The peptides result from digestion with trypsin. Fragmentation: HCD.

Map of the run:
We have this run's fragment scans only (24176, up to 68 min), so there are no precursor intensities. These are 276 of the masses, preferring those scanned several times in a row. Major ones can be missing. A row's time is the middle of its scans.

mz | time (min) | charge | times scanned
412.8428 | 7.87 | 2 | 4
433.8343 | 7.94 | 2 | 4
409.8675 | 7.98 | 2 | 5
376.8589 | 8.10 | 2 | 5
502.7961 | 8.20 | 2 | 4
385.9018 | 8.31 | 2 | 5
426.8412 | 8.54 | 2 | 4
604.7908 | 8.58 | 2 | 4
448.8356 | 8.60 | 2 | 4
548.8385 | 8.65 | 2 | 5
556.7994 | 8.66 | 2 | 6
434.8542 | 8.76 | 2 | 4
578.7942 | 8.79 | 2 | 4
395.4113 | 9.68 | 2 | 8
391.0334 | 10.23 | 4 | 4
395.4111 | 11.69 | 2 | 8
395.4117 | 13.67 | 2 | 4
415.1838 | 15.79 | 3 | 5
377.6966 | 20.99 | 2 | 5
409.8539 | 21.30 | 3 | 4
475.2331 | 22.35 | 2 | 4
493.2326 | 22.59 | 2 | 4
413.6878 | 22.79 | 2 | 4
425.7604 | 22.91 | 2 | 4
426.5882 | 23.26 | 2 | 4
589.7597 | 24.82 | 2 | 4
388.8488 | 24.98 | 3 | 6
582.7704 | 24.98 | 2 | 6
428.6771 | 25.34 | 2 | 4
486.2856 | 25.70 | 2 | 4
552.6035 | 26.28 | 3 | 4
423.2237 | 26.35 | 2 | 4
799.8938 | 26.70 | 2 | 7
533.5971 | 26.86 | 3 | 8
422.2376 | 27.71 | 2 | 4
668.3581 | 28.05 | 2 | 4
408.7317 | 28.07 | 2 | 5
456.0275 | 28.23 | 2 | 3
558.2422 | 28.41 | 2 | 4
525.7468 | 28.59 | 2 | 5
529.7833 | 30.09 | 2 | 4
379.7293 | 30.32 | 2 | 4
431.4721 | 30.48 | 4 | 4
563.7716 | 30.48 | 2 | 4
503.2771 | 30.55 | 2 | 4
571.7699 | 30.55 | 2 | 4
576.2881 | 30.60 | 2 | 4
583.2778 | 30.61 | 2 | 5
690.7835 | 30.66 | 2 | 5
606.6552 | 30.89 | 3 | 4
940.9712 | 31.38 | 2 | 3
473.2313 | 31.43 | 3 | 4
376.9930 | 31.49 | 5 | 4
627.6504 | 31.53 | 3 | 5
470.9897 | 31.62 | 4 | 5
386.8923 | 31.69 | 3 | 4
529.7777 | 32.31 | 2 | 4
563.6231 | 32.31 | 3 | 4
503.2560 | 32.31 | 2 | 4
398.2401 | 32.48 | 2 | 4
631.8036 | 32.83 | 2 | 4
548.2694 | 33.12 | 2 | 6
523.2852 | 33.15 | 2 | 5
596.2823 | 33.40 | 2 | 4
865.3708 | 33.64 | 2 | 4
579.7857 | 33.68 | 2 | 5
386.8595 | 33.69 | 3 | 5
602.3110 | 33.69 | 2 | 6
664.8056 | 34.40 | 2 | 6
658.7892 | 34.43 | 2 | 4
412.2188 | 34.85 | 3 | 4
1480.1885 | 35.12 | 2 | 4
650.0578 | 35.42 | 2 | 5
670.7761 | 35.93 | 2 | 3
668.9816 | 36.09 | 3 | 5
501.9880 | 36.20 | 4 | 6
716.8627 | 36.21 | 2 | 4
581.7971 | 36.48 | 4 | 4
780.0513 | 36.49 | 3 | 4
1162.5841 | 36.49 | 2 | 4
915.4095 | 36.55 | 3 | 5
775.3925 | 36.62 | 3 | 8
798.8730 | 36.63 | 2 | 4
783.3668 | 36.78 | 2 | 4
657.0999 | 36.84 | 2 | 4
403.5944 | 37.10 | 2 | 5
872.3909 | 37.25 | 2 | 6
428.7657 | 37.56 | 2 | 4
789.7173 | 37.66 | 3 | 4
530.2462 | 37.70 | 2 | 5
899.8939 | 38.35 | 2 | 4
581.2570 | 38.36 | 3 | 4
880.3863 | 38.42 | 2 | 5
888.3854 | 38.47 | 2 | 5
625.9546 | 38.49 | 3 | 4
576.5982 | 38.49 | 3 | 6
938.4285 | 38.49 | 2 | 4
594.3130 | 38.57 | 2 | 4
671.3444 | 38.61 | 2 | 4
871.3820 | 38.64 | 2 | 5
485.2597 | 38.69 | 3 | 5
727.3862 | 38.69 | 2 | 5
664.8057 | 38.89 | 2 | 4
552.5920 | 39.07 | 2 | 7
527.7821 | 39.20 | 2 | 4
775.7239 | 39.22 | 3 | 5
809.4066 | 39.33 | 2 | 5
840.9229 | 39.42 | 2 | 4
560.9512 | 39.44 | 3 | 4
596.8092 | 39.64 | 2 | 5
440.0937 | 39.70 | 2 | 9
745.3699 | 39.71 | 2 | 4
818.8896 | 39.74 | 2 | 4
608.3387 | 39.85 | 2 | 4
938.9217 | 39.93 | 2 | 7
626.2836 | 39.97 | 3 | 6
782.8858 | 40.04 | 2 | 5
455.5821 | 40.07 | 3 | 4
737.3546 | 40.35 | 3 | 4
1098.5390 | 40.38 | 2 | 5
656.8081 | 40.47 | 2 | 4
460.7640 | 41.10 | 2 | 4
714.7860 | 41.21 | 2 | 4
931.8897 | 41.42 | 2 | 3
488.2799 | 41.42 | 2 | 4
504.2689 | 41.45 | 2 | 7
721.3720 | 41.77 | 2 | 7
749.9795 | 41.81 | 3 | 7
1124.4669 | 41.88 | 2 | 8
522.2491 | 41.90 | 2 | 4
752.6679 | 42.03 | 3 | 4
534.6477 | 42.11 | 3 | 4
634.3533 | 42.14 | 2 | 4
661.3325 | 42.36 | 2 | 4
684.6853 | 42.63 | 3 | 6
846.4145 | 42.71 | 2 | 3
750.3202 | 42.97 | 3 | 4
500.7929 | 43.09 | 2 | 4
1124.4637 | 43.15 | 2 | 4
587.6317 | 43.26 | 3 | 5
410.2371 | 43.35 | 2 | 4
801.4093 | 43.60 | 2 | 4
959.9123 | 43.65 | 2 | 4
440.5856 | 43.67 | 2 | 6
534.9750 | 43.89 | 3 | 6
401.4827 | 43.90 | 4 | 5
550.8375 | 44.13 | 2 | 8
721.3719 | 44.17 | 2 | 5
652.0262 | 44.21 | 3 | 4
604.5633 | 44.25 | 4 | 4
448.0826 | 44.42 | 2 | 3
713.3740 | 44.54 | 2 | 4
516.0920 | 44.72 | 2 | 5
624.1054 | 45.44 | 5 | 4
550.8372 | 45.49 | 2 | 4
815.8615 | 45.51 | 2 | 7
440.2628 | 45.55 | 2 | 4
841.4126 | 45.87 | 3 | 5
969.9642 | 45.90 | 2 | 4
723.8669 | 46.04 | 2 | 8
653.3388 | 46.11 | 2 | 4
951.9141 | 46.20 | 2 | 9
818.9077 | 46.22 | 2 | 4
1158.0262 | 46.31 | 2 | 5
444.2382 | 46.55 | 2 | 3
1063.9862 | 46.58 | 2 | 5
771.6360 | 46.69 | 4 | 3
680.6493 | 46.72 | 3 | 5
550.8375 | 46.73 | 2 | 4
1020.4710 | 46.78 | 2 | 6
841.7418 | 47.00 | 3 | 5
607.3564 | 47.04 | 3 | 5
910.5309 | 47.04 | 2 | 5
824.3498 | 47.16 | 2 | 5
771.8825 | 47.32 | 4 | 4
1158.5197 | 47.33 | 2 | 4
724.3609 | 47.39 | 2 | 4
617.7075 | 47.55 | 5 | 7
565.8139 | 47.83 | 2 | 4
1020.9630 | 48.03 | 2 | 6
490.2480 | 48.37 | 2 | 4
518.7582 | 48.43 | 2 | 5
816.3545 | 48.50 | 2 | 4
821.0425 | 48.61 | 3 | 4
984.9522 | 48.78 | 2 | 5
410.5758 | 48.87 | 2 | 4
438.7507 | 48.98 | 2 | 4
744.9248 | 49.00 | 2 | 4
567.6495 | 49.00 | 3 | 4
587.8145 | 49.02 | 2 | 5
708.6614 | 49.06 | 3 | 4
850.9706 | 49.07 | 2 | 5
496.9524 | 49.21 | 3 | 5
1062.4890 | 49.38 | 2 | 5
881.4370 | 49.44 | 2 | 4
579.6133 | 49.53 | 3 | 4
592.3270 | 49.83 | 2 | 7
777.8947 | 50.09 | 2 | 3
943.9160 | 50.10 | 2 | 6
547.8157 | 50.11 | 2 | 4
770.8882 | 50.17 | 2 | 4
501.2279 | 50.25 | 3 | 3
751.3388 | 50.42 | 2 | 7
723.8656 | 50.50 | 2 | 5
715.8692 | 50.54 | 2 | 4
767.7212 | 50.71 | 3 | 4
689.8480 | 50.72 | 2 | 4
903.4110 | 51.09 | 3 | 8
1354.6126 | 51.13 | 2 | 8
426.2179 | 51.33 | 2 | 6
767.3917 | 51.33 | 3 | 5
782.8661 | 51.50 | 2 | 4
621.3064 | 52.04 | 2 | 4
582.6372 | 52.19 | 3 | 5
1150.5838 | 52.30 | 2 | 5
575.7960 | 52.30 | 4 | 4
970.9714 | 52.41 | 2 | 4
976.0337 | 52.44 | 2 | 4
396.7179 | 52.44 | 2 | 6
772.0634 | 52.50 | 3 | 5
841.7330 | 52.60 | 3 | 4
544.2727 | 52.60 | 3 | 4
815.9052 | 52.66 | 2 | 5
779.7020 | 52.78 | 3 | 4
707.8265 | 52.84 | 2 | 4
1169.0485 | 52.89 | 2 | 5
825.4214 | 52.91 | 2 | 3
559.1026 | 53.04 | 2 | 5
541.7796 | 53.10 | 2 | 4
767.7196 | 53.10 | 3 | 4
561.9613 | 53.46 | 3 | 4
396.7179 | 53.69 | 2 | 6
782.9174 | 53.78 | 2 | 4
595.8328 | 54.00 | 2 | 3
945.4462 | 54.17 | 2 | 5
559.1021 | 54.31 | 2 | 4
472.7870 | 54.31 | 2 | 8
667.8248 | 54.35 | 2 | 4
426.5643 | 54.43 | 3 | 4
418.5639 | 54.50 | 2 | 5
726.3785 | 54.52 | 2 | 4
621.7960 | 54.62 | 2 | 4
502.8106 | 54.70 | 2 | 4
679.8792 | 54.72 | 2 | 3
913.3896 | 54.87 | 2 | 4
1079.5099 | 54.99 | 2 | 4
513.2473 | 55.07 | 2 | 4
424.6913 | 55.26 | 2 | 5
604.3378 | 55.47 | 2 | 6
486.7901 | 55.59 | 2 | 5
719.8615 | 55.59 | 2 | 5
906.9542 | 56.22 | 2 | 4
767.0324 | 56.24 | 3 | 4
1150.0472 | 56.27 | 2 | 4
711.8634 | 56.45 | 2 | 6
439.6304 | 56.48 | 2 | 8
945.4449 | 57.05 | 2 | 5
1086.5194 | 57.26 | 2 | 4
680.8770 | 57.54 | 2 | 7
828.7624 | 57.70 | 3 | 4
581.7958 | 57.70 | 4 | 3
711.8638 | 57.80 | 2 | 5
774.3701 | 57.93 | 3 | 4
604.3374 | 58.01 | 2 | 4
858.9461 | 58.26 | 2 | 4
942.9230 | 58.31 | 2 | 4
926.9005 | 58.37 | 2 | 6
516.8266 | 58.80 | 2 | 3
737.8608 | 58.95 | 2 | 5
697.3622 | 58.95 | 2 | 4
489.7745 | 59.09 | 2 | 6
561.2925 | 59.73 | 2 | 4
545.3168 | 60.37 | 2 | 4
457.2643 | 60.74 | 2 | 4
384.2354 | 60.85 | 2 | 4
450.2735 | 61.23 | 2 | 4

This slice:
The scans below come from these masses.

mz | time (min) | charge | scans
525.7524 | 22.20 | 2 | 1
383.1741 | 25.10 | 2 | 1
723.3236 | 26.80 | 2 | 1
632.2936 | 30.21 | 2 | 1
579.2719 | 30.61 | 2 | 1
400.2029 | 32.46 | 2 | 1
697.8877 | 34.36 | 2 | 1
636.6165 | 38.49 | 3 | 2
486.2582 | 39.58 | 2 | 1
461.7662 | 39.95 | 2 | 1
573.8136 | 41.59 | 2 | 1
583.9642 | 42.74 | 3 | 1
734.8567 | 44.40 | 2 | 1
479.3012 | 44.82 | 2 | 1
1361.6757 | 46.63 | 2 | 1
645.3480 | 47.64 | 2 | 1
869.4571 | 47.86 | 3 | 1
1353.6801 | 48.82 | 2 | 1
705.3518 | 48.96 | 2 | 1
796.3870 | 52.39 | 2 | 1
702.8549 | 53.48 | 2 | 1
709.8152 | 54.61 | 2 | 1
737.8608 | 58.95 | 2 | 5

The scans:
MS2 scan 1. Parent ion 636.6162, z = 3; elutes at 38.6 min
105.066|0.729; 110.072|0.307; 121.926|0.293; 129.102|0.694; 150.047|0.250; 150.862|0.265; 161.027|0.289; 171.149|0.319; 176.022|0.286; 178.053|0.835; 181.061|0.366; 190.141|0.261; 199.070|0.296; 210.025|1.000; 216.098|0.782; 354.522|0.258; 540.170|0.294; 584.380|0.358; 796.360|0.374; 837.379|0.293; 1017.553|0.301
Identified fragments: no ion series assigned
Ranking: no reliable match

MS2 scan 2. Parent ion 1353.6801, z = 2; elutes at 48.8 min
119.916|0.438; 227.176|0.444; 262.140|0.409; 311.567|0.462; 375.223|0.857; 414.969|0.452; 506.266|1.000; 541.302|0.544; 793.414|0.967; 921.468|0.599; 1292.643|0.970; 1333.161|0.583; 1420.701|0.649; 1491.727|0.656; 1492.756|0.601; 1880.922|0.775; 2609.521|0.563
Identified fragments: 227.176 is b2, 262.140 is y2, 375.223 is y3, 506.266 is y4, 793.414 is y7, 921.468 is y8, 1292.643 is y12, 1420.701 is y13, 1491.727 is y14, 1880.922 is y17
Ranking:
- ILEN[Deamidated]AQRFNQAQSGNIQSTVMLDK - 35%
- ILENAQ[Deamidated]RFNQAQSGNIQSTVMLDK - 15%
- ILENAQRFN[Deamidated]QAQSGNIQSTVMLDK - 10%
- ILENAQRFNQ[Deamidated]AQSGNIQSTVMLDK - 10%

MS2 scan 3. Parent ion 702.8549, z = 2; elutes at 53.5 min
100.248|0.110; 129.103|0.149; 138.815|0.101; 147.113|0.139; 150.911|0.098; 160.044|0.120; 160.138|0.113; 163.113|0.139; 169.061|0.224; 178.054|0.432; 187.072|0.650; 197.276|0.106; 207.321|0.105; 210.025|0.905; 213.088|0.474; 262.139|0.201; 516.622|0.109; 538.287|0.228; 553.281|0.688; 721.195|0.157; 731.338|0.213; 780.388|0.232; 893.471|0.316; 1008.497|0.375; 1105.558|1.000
Identified fragments: 129.103 is y1-H2O, 147.113 is y1, 169.061 is b2-H2O, 187.072 is b2, 213.088 is int(PD), 262.139 is y2, 538.287 is y4, 553.281 is y9²⁺, 731.338 is int(PDLNQY), 780.388 is y6, 893.471 is y7, 1008.497 is y8, 1105.558 is y9
Ranking:
- EGLPDLNQYLDK - 99%

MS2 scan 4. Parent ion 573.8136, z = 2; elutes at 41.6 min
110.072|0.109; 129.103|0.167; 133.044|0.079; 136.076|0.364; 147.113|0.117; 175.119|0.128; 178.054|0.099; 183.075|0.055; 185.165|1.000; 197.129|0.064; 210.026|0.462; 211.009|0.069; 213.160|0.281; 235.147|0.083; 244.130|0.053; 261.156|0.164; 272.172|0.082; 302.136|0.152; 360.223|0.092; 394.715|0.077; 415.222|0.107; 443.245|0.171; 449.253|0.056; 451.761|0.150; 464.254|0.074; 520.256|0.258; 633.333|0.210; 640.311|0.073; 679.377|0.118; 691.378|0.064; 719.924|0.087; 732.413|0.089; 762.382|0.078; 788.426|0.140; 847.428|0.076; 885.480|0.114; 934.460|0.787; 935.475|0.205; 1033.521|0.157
Identified fragments: 129.103 is y1-H2O, 133.044 is C(cam) immonium, 147.113 is y1, 185.165 is a2, 213.160 is b2, 244.130 is y2-NH3, 261.156 is y2, 302.136 is int(VSD), 360.223 is y3, 415.222 is b4, 520.256 is y4, 633.333 is y5, 732.413 is y6, 847.428 is y7, 934.460 is y8, 1033.521 is y9
Ranking:
- IVSDVLC[Carbamidomethyl]VNK - 99%

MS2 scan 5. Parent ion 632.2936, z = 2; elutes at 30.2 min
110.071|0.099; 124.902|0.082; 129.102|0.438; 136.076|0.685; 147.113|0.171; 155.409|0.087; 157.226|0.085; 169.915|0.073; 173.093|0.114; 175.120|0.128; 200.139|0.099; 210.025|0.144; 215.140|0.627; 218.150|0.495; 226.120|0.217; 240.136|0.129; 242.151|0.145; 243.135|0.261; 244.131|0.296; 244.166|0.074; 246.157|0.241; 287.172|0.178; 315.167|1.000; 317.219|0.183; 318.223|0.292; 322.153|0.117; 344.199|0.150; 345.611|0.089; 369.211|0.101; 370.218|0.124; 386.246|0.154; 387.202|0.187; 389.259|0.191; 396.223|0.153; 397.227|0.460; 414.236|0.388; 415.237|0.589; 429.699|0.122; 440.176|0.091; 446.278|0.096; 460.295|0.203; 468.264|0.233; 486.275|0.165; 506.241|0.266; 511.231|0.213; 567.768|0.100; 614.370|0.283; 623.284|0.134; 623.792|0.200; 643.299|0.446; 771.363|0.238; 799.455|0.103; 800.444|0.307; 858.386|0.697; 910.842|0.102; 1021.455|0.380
Identified fragments: 110.071 is H immonium, 136.076 is Y immonium, 175.120 is y1, 215.140 is a2, 243.135 is b2, 246.157 is y2, 322.153 is y5²⁺, 429.699 is y7²⁺, 506.241 is y4, 511.231 is y8²⁺, 567.768 is y9²⁺, 623.284 is parent-H2O²⁺, 623.792 is parent-H2O²⁺ 13C, 643.299 is y5, 771.363 is y6, 858.386 is y7, 1021.455 is y8
Ranking:
- ELYSQHMEAR - 99%

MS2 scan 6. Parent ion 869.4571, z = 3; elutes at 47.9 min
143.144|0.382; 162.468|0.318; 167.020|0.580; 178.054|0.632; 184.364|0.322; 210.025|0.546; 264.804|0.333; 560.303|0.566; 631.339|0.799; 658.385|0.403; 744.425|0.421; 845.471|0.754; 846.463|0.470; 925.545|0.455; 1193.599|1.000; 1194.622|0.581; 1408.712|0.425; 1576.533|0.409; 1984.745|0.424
Identified fragments: 560.303 is y5, 631.339 is y6, 744.425 is y7, 845.471 is y8
Ranking:
- LKEVGATTELRDVGYQTIAGEQVK with an M+1 precursor - 50%
- LKEVGATTELRDVGYQ[Deamidated]TIAGEQVK - 10%
A deamidated peptide is hard to tell from a heavier isotope of the unmodified one.

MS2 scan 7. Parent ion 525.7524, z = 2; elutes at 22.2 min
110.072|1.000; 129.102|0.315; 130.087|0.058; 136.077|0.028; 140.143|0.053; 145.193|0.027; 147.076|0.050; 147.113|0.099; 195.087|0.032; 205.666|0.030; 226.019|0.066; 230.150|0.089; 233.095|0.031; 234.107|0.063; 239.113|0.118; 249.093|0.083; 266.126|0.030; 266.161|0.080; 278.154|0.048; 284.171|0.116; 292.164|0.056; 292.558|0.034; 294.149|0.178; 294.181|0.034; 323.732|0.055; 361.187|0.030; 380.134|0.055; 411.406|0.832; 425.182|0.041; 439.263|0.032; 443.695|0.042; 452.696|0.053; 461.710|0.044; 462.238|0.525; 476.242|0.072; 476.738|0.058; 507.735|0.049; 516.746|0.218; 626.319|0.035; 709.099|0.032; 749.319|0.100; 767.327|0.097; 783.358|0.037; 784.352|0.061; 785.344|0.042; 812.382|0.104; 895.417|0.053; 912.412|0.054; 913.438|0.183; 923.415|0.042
Identified fragments: 110.072 is H immonium, 129.102 is y1-H2O, 130.087 is y1-NH3, 147.113 is y1, 239.113 is b2, 266.161 is y2-H2O, 284.171 is y2, 425.182 is b4, 443.695 is b8-H2O²⁺, 452.696 is b8²⁺, 516.746 is parent-H2O²⁺, 626.319 is y5, 749.319 is b7-H2O, 767.327 is b7, 812.382 is y7, 895.417 is y8-H2O, 913.438 is y8
Ranking:
- HTGENVEHK - 75%

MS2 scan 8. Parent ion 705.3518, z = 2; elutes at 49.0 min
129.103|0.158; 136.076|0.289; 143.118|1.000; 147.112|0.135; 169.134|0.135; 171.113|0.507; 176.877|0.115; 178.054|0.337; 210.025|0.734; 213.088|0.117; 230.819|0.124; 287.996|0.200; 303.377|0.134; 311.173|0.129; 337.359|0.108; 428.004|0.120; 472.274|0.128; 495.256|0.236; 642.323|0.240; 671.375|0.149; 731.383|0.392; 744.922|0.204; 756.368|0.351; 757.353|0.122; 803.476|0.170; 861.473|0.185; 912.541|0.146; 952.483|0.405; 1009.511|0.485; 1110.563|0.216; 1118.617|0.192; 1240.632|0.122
Identified fragments: 129.103 is y1-H2O, 143.118 is a2, 147.112 is y1, 171.113 is b2, 311.173 is int(PVN), 495.256 is y4, 642.323 is y5, 756.368 is y6, 952.483 is y8, 1009.511 is y9, 1110.563 is y10
Ranking:
- GIETGPVNFNFSK - 90%

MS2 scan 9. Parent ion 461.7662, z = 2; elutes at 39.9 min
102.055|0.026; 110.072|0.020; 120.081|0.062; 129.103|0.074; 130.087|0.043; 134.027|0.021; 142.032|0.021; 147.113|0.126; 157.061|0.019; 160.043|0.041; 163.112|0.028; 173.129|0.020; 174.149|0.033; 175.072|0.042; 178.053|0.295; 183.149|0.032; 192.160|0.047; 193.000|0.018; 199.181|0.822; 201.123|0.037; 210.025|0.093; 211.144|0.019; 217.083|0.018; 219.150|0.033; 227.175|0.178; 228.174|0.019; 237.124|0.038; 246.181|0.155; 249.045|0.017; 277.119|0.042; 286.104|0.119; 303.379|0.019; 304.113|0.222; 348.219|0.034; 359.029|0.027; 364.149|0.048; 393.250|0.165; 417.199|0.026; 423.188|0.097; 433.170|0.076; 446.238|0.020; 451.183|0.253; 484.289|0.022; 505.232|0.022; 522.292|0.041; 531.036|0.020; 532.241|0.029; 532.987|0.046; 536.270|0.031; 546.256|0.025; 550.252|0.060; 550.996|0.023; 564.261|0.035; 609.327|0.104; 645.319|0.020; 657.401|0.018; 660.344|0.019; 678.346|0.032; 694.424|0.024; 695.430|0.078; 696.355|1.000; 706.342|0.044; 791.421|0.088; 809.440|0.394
Identified fragments: 102.055 is E immonium, 120.081 is F immonium, 129.103 is y1-H2O, 130.087 is y1-NH3, 147.113 is y1, 157.061 is int(SS-H2O), 173.129 is int(LS-CO), 175.072 is int(SS), 199.181 is a2, 201.123 is int(LS), 217.083 is int(SE), 227.175 is b2, 246.181 is y2, 277.119 is int(EF), 286.104 is int(SSE-H2O), 304.113 is int(SSE), 364.149 is int(SEF), 393.250 is y3, 417.199 is int(LSSE), 451.183 is int(SSEF), 522.292 is y4, 609.327 is y5, 678.346 is y6-H2O, 696.355 is y6, 809.440 is y7
Ranking:
- ILSSEFVK - 99%

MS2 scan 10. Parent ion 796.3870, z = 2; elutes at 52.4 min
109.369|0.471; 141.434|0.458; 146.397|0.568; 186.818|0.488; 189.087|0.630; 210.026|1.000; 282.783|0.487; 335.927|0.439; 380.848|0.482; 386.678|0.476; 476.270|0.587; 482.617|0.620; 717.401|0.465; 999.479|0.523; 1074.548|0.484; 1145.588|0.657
Identified fragments: 189.087 is b2, 717.401 is y6, 1074.548 is y9, 1145.588 is y10
Ranking:
- TSEEADELLETINK - 45%
- TSEEADELLQTLDK - 15%
The evidence is split between these peptides.

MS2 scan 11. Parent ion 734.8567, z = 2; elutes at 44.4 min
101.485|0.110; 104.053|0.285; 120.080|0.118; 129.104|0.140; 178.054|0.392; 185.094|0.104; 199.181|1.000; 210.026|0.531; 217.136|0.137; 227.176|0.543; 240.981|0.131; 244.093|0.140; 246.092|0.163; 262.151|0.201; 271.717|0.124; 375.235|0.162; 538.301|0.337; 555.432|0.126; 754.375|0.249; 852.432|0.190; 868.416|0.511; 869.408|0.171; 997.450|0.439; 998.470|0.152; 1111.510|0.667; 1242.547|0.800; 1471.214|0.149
Identified fragments: 104.053 is M immonium, 199.181 is a2, 227.176 is b2, 244.093 is int(NE), 246.092 is int(MN), 262.151 is y2, 375.235 is y3, 538.301 is y4, 754.375 is y6, 868.416 is y7, 997.450 is y8, 1111.510 is y9, 1242.547 is y10
Ranking:
- LIMNENTDYLSR - 99%

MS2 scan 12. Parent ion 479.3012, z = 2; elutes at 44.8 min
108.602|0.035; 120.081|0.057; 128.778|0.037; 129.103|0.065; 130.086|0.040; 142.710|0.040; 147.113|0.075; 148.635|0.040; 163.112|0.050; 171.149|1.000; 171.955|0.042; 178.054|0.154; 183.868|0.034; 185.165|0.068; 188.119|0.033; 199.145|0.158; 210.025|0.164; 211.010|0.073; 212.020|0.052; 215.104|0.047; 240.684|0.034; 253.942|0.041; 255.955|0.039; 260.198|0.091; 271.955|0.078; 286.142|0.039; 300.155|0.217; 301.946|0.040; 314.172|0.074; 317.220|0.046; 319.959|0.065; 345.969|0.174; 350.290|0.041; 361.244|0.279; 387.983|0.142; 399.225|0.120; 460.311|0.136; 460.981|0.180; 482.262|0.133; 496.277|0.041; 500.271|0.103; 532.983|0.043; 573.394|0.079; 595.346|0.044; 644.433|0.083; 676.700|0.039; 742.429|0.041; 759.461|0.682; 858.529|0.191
Identified fragments: 129.103 is y1-H2O, 130.086 is y1-NH3, 147.113 is y1, 171.149 is a2, 199.145 is b2, 215.104 is int(VD), 260.198 is y2, 286.142 is int(VDA), 300.155 is int(DAL), 314.172 is b3, 361.244 is y3, 399.225 is int(VDAL), 460.311 is y4, 573.394 is y5, 644.433 is y6, 742.429 is y7-NH3, 759.461 is y7, 858.529 is y8
Ranking:
- VVDALVTLK - 99%

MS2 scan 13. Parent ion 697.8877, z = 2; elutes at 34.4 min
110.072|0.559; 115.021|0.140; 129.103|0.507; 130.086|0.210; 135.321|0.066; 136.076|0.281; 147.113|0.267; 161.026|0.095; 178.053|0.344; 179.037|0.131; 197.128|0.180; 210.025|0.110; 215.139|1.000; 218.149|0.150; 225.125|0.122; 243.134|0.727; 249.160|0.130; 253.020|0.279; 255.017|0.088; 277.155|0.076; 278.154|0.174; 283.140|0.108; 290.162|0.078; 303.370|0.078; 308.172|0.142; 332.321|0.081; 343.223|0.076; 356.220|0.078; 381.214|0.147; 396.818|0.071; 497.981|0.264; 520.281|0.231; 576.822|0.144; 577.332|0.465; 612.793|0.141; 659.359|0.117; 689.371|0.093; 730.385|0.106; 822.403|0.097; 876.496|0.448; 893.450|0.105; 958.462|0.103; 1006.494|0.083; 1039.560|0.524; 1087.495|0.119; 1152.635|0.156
Identified fragments: 129.103 is y1-H2O, 130.086 is y1-NH3, 136.076 is Y immonium, 147.113 is y1, 197.128 is int(PV), 215.139 is a2, 218.149 is y2, 225.125 is b2-H2O, 243.134 is b2, 249.160 is int(IY-CO), 277.155 is int(IY), 356.220 is b3, 381.214 is y3, 520.281 is y9²⁺, 576.822 is y10²⁺, 577.332 is y5, 689.371 is parent-NH3²⁺, 876.496 is y8, 1039.560 is y9, 1152.635 is y10
Ranking:
- EIIYGNKPVYAK - 99%

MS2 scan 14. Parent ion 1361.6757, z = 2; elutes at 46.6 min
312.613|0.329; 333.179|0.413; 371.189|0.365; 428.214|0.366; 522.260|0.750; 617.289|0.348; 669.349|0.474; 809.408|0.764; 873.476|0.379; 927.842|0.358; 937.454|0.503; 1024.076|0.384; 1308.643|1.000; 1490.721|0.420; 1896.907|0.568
Identified fragments: 522.260 is y4, 809.408 is y7, 937.454 is y8, 1308.643 is y12, 1490.721 is y14-NH3, 1896.907 is y17
Ranking:
- ILEN[Deamidated]AQRFNQAQSGNIQSTVM[Oxidation]LDK - 20%
- ILENAQRFN[Deamidated]QAQSGNIQSTVM[Oxidation]LDK - 15%
- ILENAQRFNQAQ[Deamidated]SGNIQSTVM[Oxidation]LDK - 10%
- ILENAQ[Deamidated]RFNQAQSGNIQSTVM[Oxidation]LDK - 5%

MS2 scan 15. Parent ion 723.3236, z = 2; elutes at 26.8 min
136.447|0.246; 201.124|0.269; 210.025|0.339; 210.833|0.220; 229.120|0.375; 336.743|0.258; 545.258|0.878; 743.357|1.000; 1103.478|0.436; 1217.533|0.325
Identified fragments: 201.124 is a2, 229.120 is b2, 545.258 is y5, 743.357 is y7, 1103.478 is y11, 1217.533 is y12
Ranking:
- VENGDSTPTPEDGK - 90%

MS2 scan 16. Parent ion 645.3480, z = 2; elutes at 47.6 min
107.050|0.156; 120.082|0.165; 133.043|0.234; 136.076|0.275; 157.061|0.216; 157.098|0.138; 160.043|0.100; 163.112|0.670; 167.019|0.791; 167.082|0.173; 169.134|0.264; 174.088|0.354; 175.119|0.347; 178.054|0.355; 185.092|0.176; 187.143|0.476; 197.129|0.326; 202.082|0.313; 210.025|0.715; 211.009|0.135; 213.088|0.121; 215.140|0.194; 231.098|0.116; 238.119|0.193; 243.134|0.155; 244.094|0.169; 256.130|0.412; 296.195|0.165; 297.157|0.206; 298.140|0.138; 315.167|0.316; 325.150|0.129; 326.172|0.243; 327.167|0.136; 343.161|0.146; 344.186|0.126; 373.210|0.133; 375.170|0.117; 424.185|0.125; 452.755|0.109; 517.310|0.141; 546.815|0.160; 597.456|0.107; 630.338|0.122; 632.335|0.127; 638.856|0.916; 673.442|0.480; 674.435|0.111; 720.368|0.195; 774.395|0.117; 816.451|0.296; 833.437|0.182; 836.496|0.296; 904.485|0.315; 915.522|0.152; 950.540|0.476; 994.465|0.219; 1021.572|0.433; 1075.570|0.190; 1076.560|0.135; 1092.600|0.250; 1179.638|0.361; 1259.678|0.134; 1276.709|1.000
Identified fragments: 133.043 is C(cam) immonium, 175.119 is y1, 187.143 is a2, 197.129 is b2-H2O, 215.140 is b2, 373.210 is y6²⁺, 375.170 is b3, 517.310 is y4, 632.335 is y5, 816.451 is y7, 915.522 is y8, 1075.570 is y9
Ranking:
- TLC[Carbamidomethyl]VALDTLQR - 90%

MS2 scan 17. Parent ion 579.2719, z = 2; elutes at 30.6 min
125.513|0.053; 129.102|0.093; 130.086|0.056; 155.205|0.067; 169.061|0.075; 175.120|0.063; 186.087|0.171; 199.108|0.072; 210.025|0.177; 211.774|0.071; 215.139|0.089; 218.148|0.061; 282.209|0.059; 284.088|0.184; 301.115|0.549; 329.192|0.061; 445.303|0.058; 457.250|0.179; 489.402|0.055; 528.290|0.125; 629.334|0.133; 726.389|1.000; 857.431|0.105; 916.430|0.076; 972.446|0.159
Identified fragments: 169.061 is b2-NH3, 175.120 is y1, 186.087 is b2, 199.108 is int(PT), 284.088 is b3-NH3, 301.115 is b3, 329.192 is y3, 457.250 is y5, 528.290 is y6, 629.334 is y7, 726.389 is y8, 857.431 is y9, 972.446 is y10
Ranking:
- GQDMPTAGAPGR - 99%

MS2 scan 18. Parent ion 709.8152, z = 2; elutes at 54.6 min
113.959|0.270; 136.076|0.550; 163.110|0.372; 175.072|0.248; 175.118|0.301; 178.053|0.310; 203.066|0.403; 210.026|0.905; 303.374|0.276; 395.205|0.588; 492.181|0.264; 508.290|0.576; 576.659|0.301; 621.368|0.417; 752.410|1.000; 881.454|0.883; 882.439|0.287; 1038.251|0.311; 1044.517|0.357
Identified fragments: 136.076 is Y immonium, 175.072 is a2, 175.118 is y1, 203.066 is b2, 395.205 is y3, 508.290 is y4, 621.368 is y5, 752.410 is y6, 881.454 is y7, 1044.517 is y8
Ranking:
- DSGDYEMILGYR - 99%

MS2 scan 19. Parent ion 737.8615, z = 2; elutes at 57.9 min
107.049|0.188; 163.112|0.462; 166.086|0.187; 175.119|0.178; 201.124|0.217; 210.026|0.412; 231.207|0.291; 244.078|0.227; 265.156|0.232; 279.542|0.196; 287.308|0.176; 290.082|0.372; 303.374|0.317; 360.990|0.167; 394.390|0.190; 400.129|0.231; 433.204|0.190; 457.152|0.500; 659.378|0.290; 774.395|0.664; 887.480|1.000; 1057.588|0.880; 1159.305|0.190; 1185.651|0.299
Identified fragments: 175.119 is y1, 290.082 is b2, 400.129 is b3-H2O, 433.204 is y3, 457.152 is b4-H2O, 659.378 is y5, 774.395 is y6, 887.480 is y7, 1057.588 is y9, 1185.651 is y10
Ranking:
- EC[Carbamidomethyl]QGILDLIEER - 99%

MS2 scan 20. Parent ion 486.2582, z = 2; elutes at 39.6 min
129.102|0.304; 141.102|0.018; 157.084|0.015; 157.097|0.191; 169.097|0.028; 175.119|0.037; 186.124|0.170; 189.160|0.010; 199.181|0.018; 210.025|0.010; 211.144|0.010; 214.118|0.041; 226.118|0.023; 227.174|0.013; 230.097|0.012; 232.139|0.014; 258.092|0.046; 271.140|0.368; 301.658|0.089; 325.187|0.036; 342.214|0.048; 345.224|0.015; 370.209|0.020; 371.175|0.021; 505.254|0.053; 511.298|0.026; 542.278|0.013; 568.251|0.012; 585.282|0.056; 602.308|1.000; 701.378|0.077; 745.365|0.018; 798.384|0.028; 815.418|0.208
Identified fragments: 129.102 is a2, 157.097 is b2, 175.119 is y1, 186.124 is int(VN-CO), 214.118 is int(VN), 230.097 is int(PC[Carbamidomethyl]-CO), 232.139 is y2, 258.092 is int(PC[Carbamidomethyl]), 271.140 is b3, 301.658 is y5²⁺, 342.214 is a4, 345.224 is y3, 370.209 is b4, 371.175 is int(PC[Carbamidomethyl]L), 505.254 is y4, 585.282 is y5-NH3, 602.308 is y5, 701.378 is y6, 815.418 is y7
Ranking:
- GVNVPC[Carbamidomethyl]LGR - 99%

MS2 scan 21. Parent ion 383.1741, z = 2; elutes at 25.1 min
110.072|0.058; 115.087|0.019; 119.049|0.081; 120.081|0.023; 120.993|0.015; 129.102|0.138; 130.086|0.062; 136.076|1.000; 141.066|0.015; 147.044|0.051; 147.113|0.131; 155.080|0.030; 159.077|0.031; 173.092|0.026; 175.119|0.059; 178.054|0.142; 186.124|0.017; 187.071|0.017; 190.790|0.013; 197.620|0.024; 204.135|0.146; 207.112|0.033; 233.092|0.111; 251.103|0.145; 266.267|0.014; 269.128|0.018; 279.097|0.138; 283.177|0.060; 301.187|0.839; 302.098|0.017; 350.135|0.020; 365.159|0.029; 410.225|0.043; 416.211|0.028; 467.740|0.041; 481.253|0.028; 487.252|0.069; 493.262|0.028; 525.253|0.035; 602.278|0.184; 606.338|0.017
Identified fragments: 129.102 is y1-H2O, 130.086 is y1-NH3, 136.076 is Y immonium, 147.113 is y1, 155.080 is int(PG), 159.077 is int(DA-CO), 186.124 is y2-H2O, 187.071 is int(DA), 204.135 is y2, 251.103 is a2, 279.097 is b2, 283.177 is y3-H2O, 301.187 is y3, 302.098 is int(DAD), 350.135 is b3, 416.211 is y4, 487.252 is y5, 602.278 is y6
Ranking:
- YDADPGK - 99%

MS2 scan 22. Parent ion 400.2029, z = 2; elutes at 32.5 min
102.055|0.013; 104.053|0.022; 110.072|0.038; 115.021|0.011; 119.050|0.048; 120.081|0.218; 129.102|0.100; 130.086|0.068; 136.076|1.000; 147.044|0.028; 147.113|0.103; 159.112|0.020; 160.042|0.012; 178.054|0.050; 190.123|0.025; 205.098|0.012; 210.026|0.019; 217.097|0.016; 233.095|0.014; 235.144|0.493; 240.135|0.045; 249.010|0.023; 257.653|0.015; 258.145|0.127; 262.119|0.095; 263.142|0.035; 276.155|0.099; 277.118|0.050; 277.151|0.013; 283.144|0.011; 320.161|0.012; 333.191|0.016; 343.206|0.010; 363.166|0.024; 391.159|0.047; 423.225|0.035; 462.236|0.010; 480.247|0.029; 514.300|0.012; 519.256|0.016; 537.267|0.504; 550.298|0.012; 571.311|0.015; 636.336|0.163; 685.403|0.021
Identified fragments: 102.055 is E immonium, 120.081 is F immonium, 129.102 is y1-H2O, 130.086 is y1-NH3, 136.076 is Y immonium, 147.113 is y1, 205.098 is int(GF), 235.144 is a2, 258.145 is y2-H2O, 262.119 is int(GGF), 263.142 is b2, 276.155 is y2, 277.118 is int(FE), 320.161 is b3, 391.159 is int(GGFE), 423.225 is y3, 462.236 is y4-H2O, 480.247 is y4, 519.256 is y5-H2O, 537.267 is y5, 636.336 is y6
Ranking:
- YVGGFEK - 99%

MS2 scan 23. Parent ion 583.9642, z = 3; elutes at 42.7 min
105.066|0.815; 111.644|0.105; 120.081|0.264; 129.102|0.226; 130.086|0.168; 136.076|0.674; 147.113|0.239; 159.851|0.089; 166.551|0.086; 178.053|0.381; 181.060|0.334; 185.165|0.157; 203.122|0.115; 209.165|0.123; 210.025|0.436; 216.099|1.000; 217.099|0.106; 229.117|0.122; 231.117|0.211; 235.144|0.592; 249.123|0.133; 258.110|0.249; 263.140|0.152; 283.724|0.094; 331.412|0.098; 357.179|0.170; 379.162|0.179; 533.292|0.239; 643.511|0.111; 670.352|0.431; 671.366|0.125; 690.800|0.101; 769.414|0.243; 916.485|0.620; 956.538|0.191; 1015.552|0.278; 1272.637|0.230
Identified fragments: 120.081 is F immonium, 129.102 is y1-H2O, 130.086 is y1-NH3, 136.076 is Y immonium, 147.113 is y1, 216.099 is b2, 217.099 is b2 13C, 229.117 is int(VE), 235.144 is int(YV-CO), 258.110 is int(EQ), 263.140 is int(YV), 357.179 is int(VEQ), 379.162 is b3, 533.292 is y5, 670.352 is y6, 769.414 is y7, 916.485 is y8, 1015.552 is y9, 1272.637 is y11
Ranking:
- SQYVEQVFVHGESLK - 99%

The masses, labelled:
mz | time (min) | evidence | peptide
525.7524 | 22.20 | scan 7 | HTGENVEHK (uncertain)
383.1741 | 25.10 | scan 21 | YDADPGK
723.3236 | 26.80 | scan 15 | VENGDSTPTPEDGK
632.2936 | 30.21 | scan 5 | ELYSQHMEAR
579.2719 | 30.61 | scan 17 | GQDMPTAGAPGR
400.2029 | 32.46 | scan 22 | YVGGFEK
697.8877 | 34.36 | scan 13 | EIIYGNKPVYAK
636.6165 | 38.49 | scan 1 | not assigned
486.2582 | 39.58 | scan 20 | GVNVPC[Carbamidomethyl]LGR
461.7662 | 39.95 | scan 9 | ILSSEFVK
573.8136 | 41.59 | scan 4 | IVSDVLC[Carbamidomethyl]VNK
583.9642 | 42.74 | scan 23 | SQYVEQVFVHGESLK
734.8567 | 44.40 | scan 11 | LIMNENTDYLSR
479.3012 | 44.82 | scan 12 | VVDALVTLK
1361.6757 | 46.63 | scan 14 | ILEN[Deamidated]AQRFNQAQSGNIQSTVM[Oxidation]LDK (only a guess)
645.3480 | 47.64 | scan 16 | TLC[Carbamidomethyl]VALDTLQR
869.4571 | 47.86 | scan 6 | LKEVGATTELRDVGYQTIAGEQVK with an M+1 precursor (only a guess)
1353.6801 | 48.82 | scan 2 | ILEN[Deamidated]AQRFNQAQSGNIQSTVMLDK (only a guess)
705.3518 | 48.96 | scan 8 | GIETGPVNFNFSK
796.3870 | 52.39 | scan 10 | TSEEADELLETINK (only a guess)
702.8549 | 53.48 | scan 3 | EGLPDLNQYLDK
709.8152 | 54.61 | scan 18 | DSGDYEMILGYR
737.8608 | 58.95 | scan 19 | EC[Carbamidomethyl]QGILDLIEER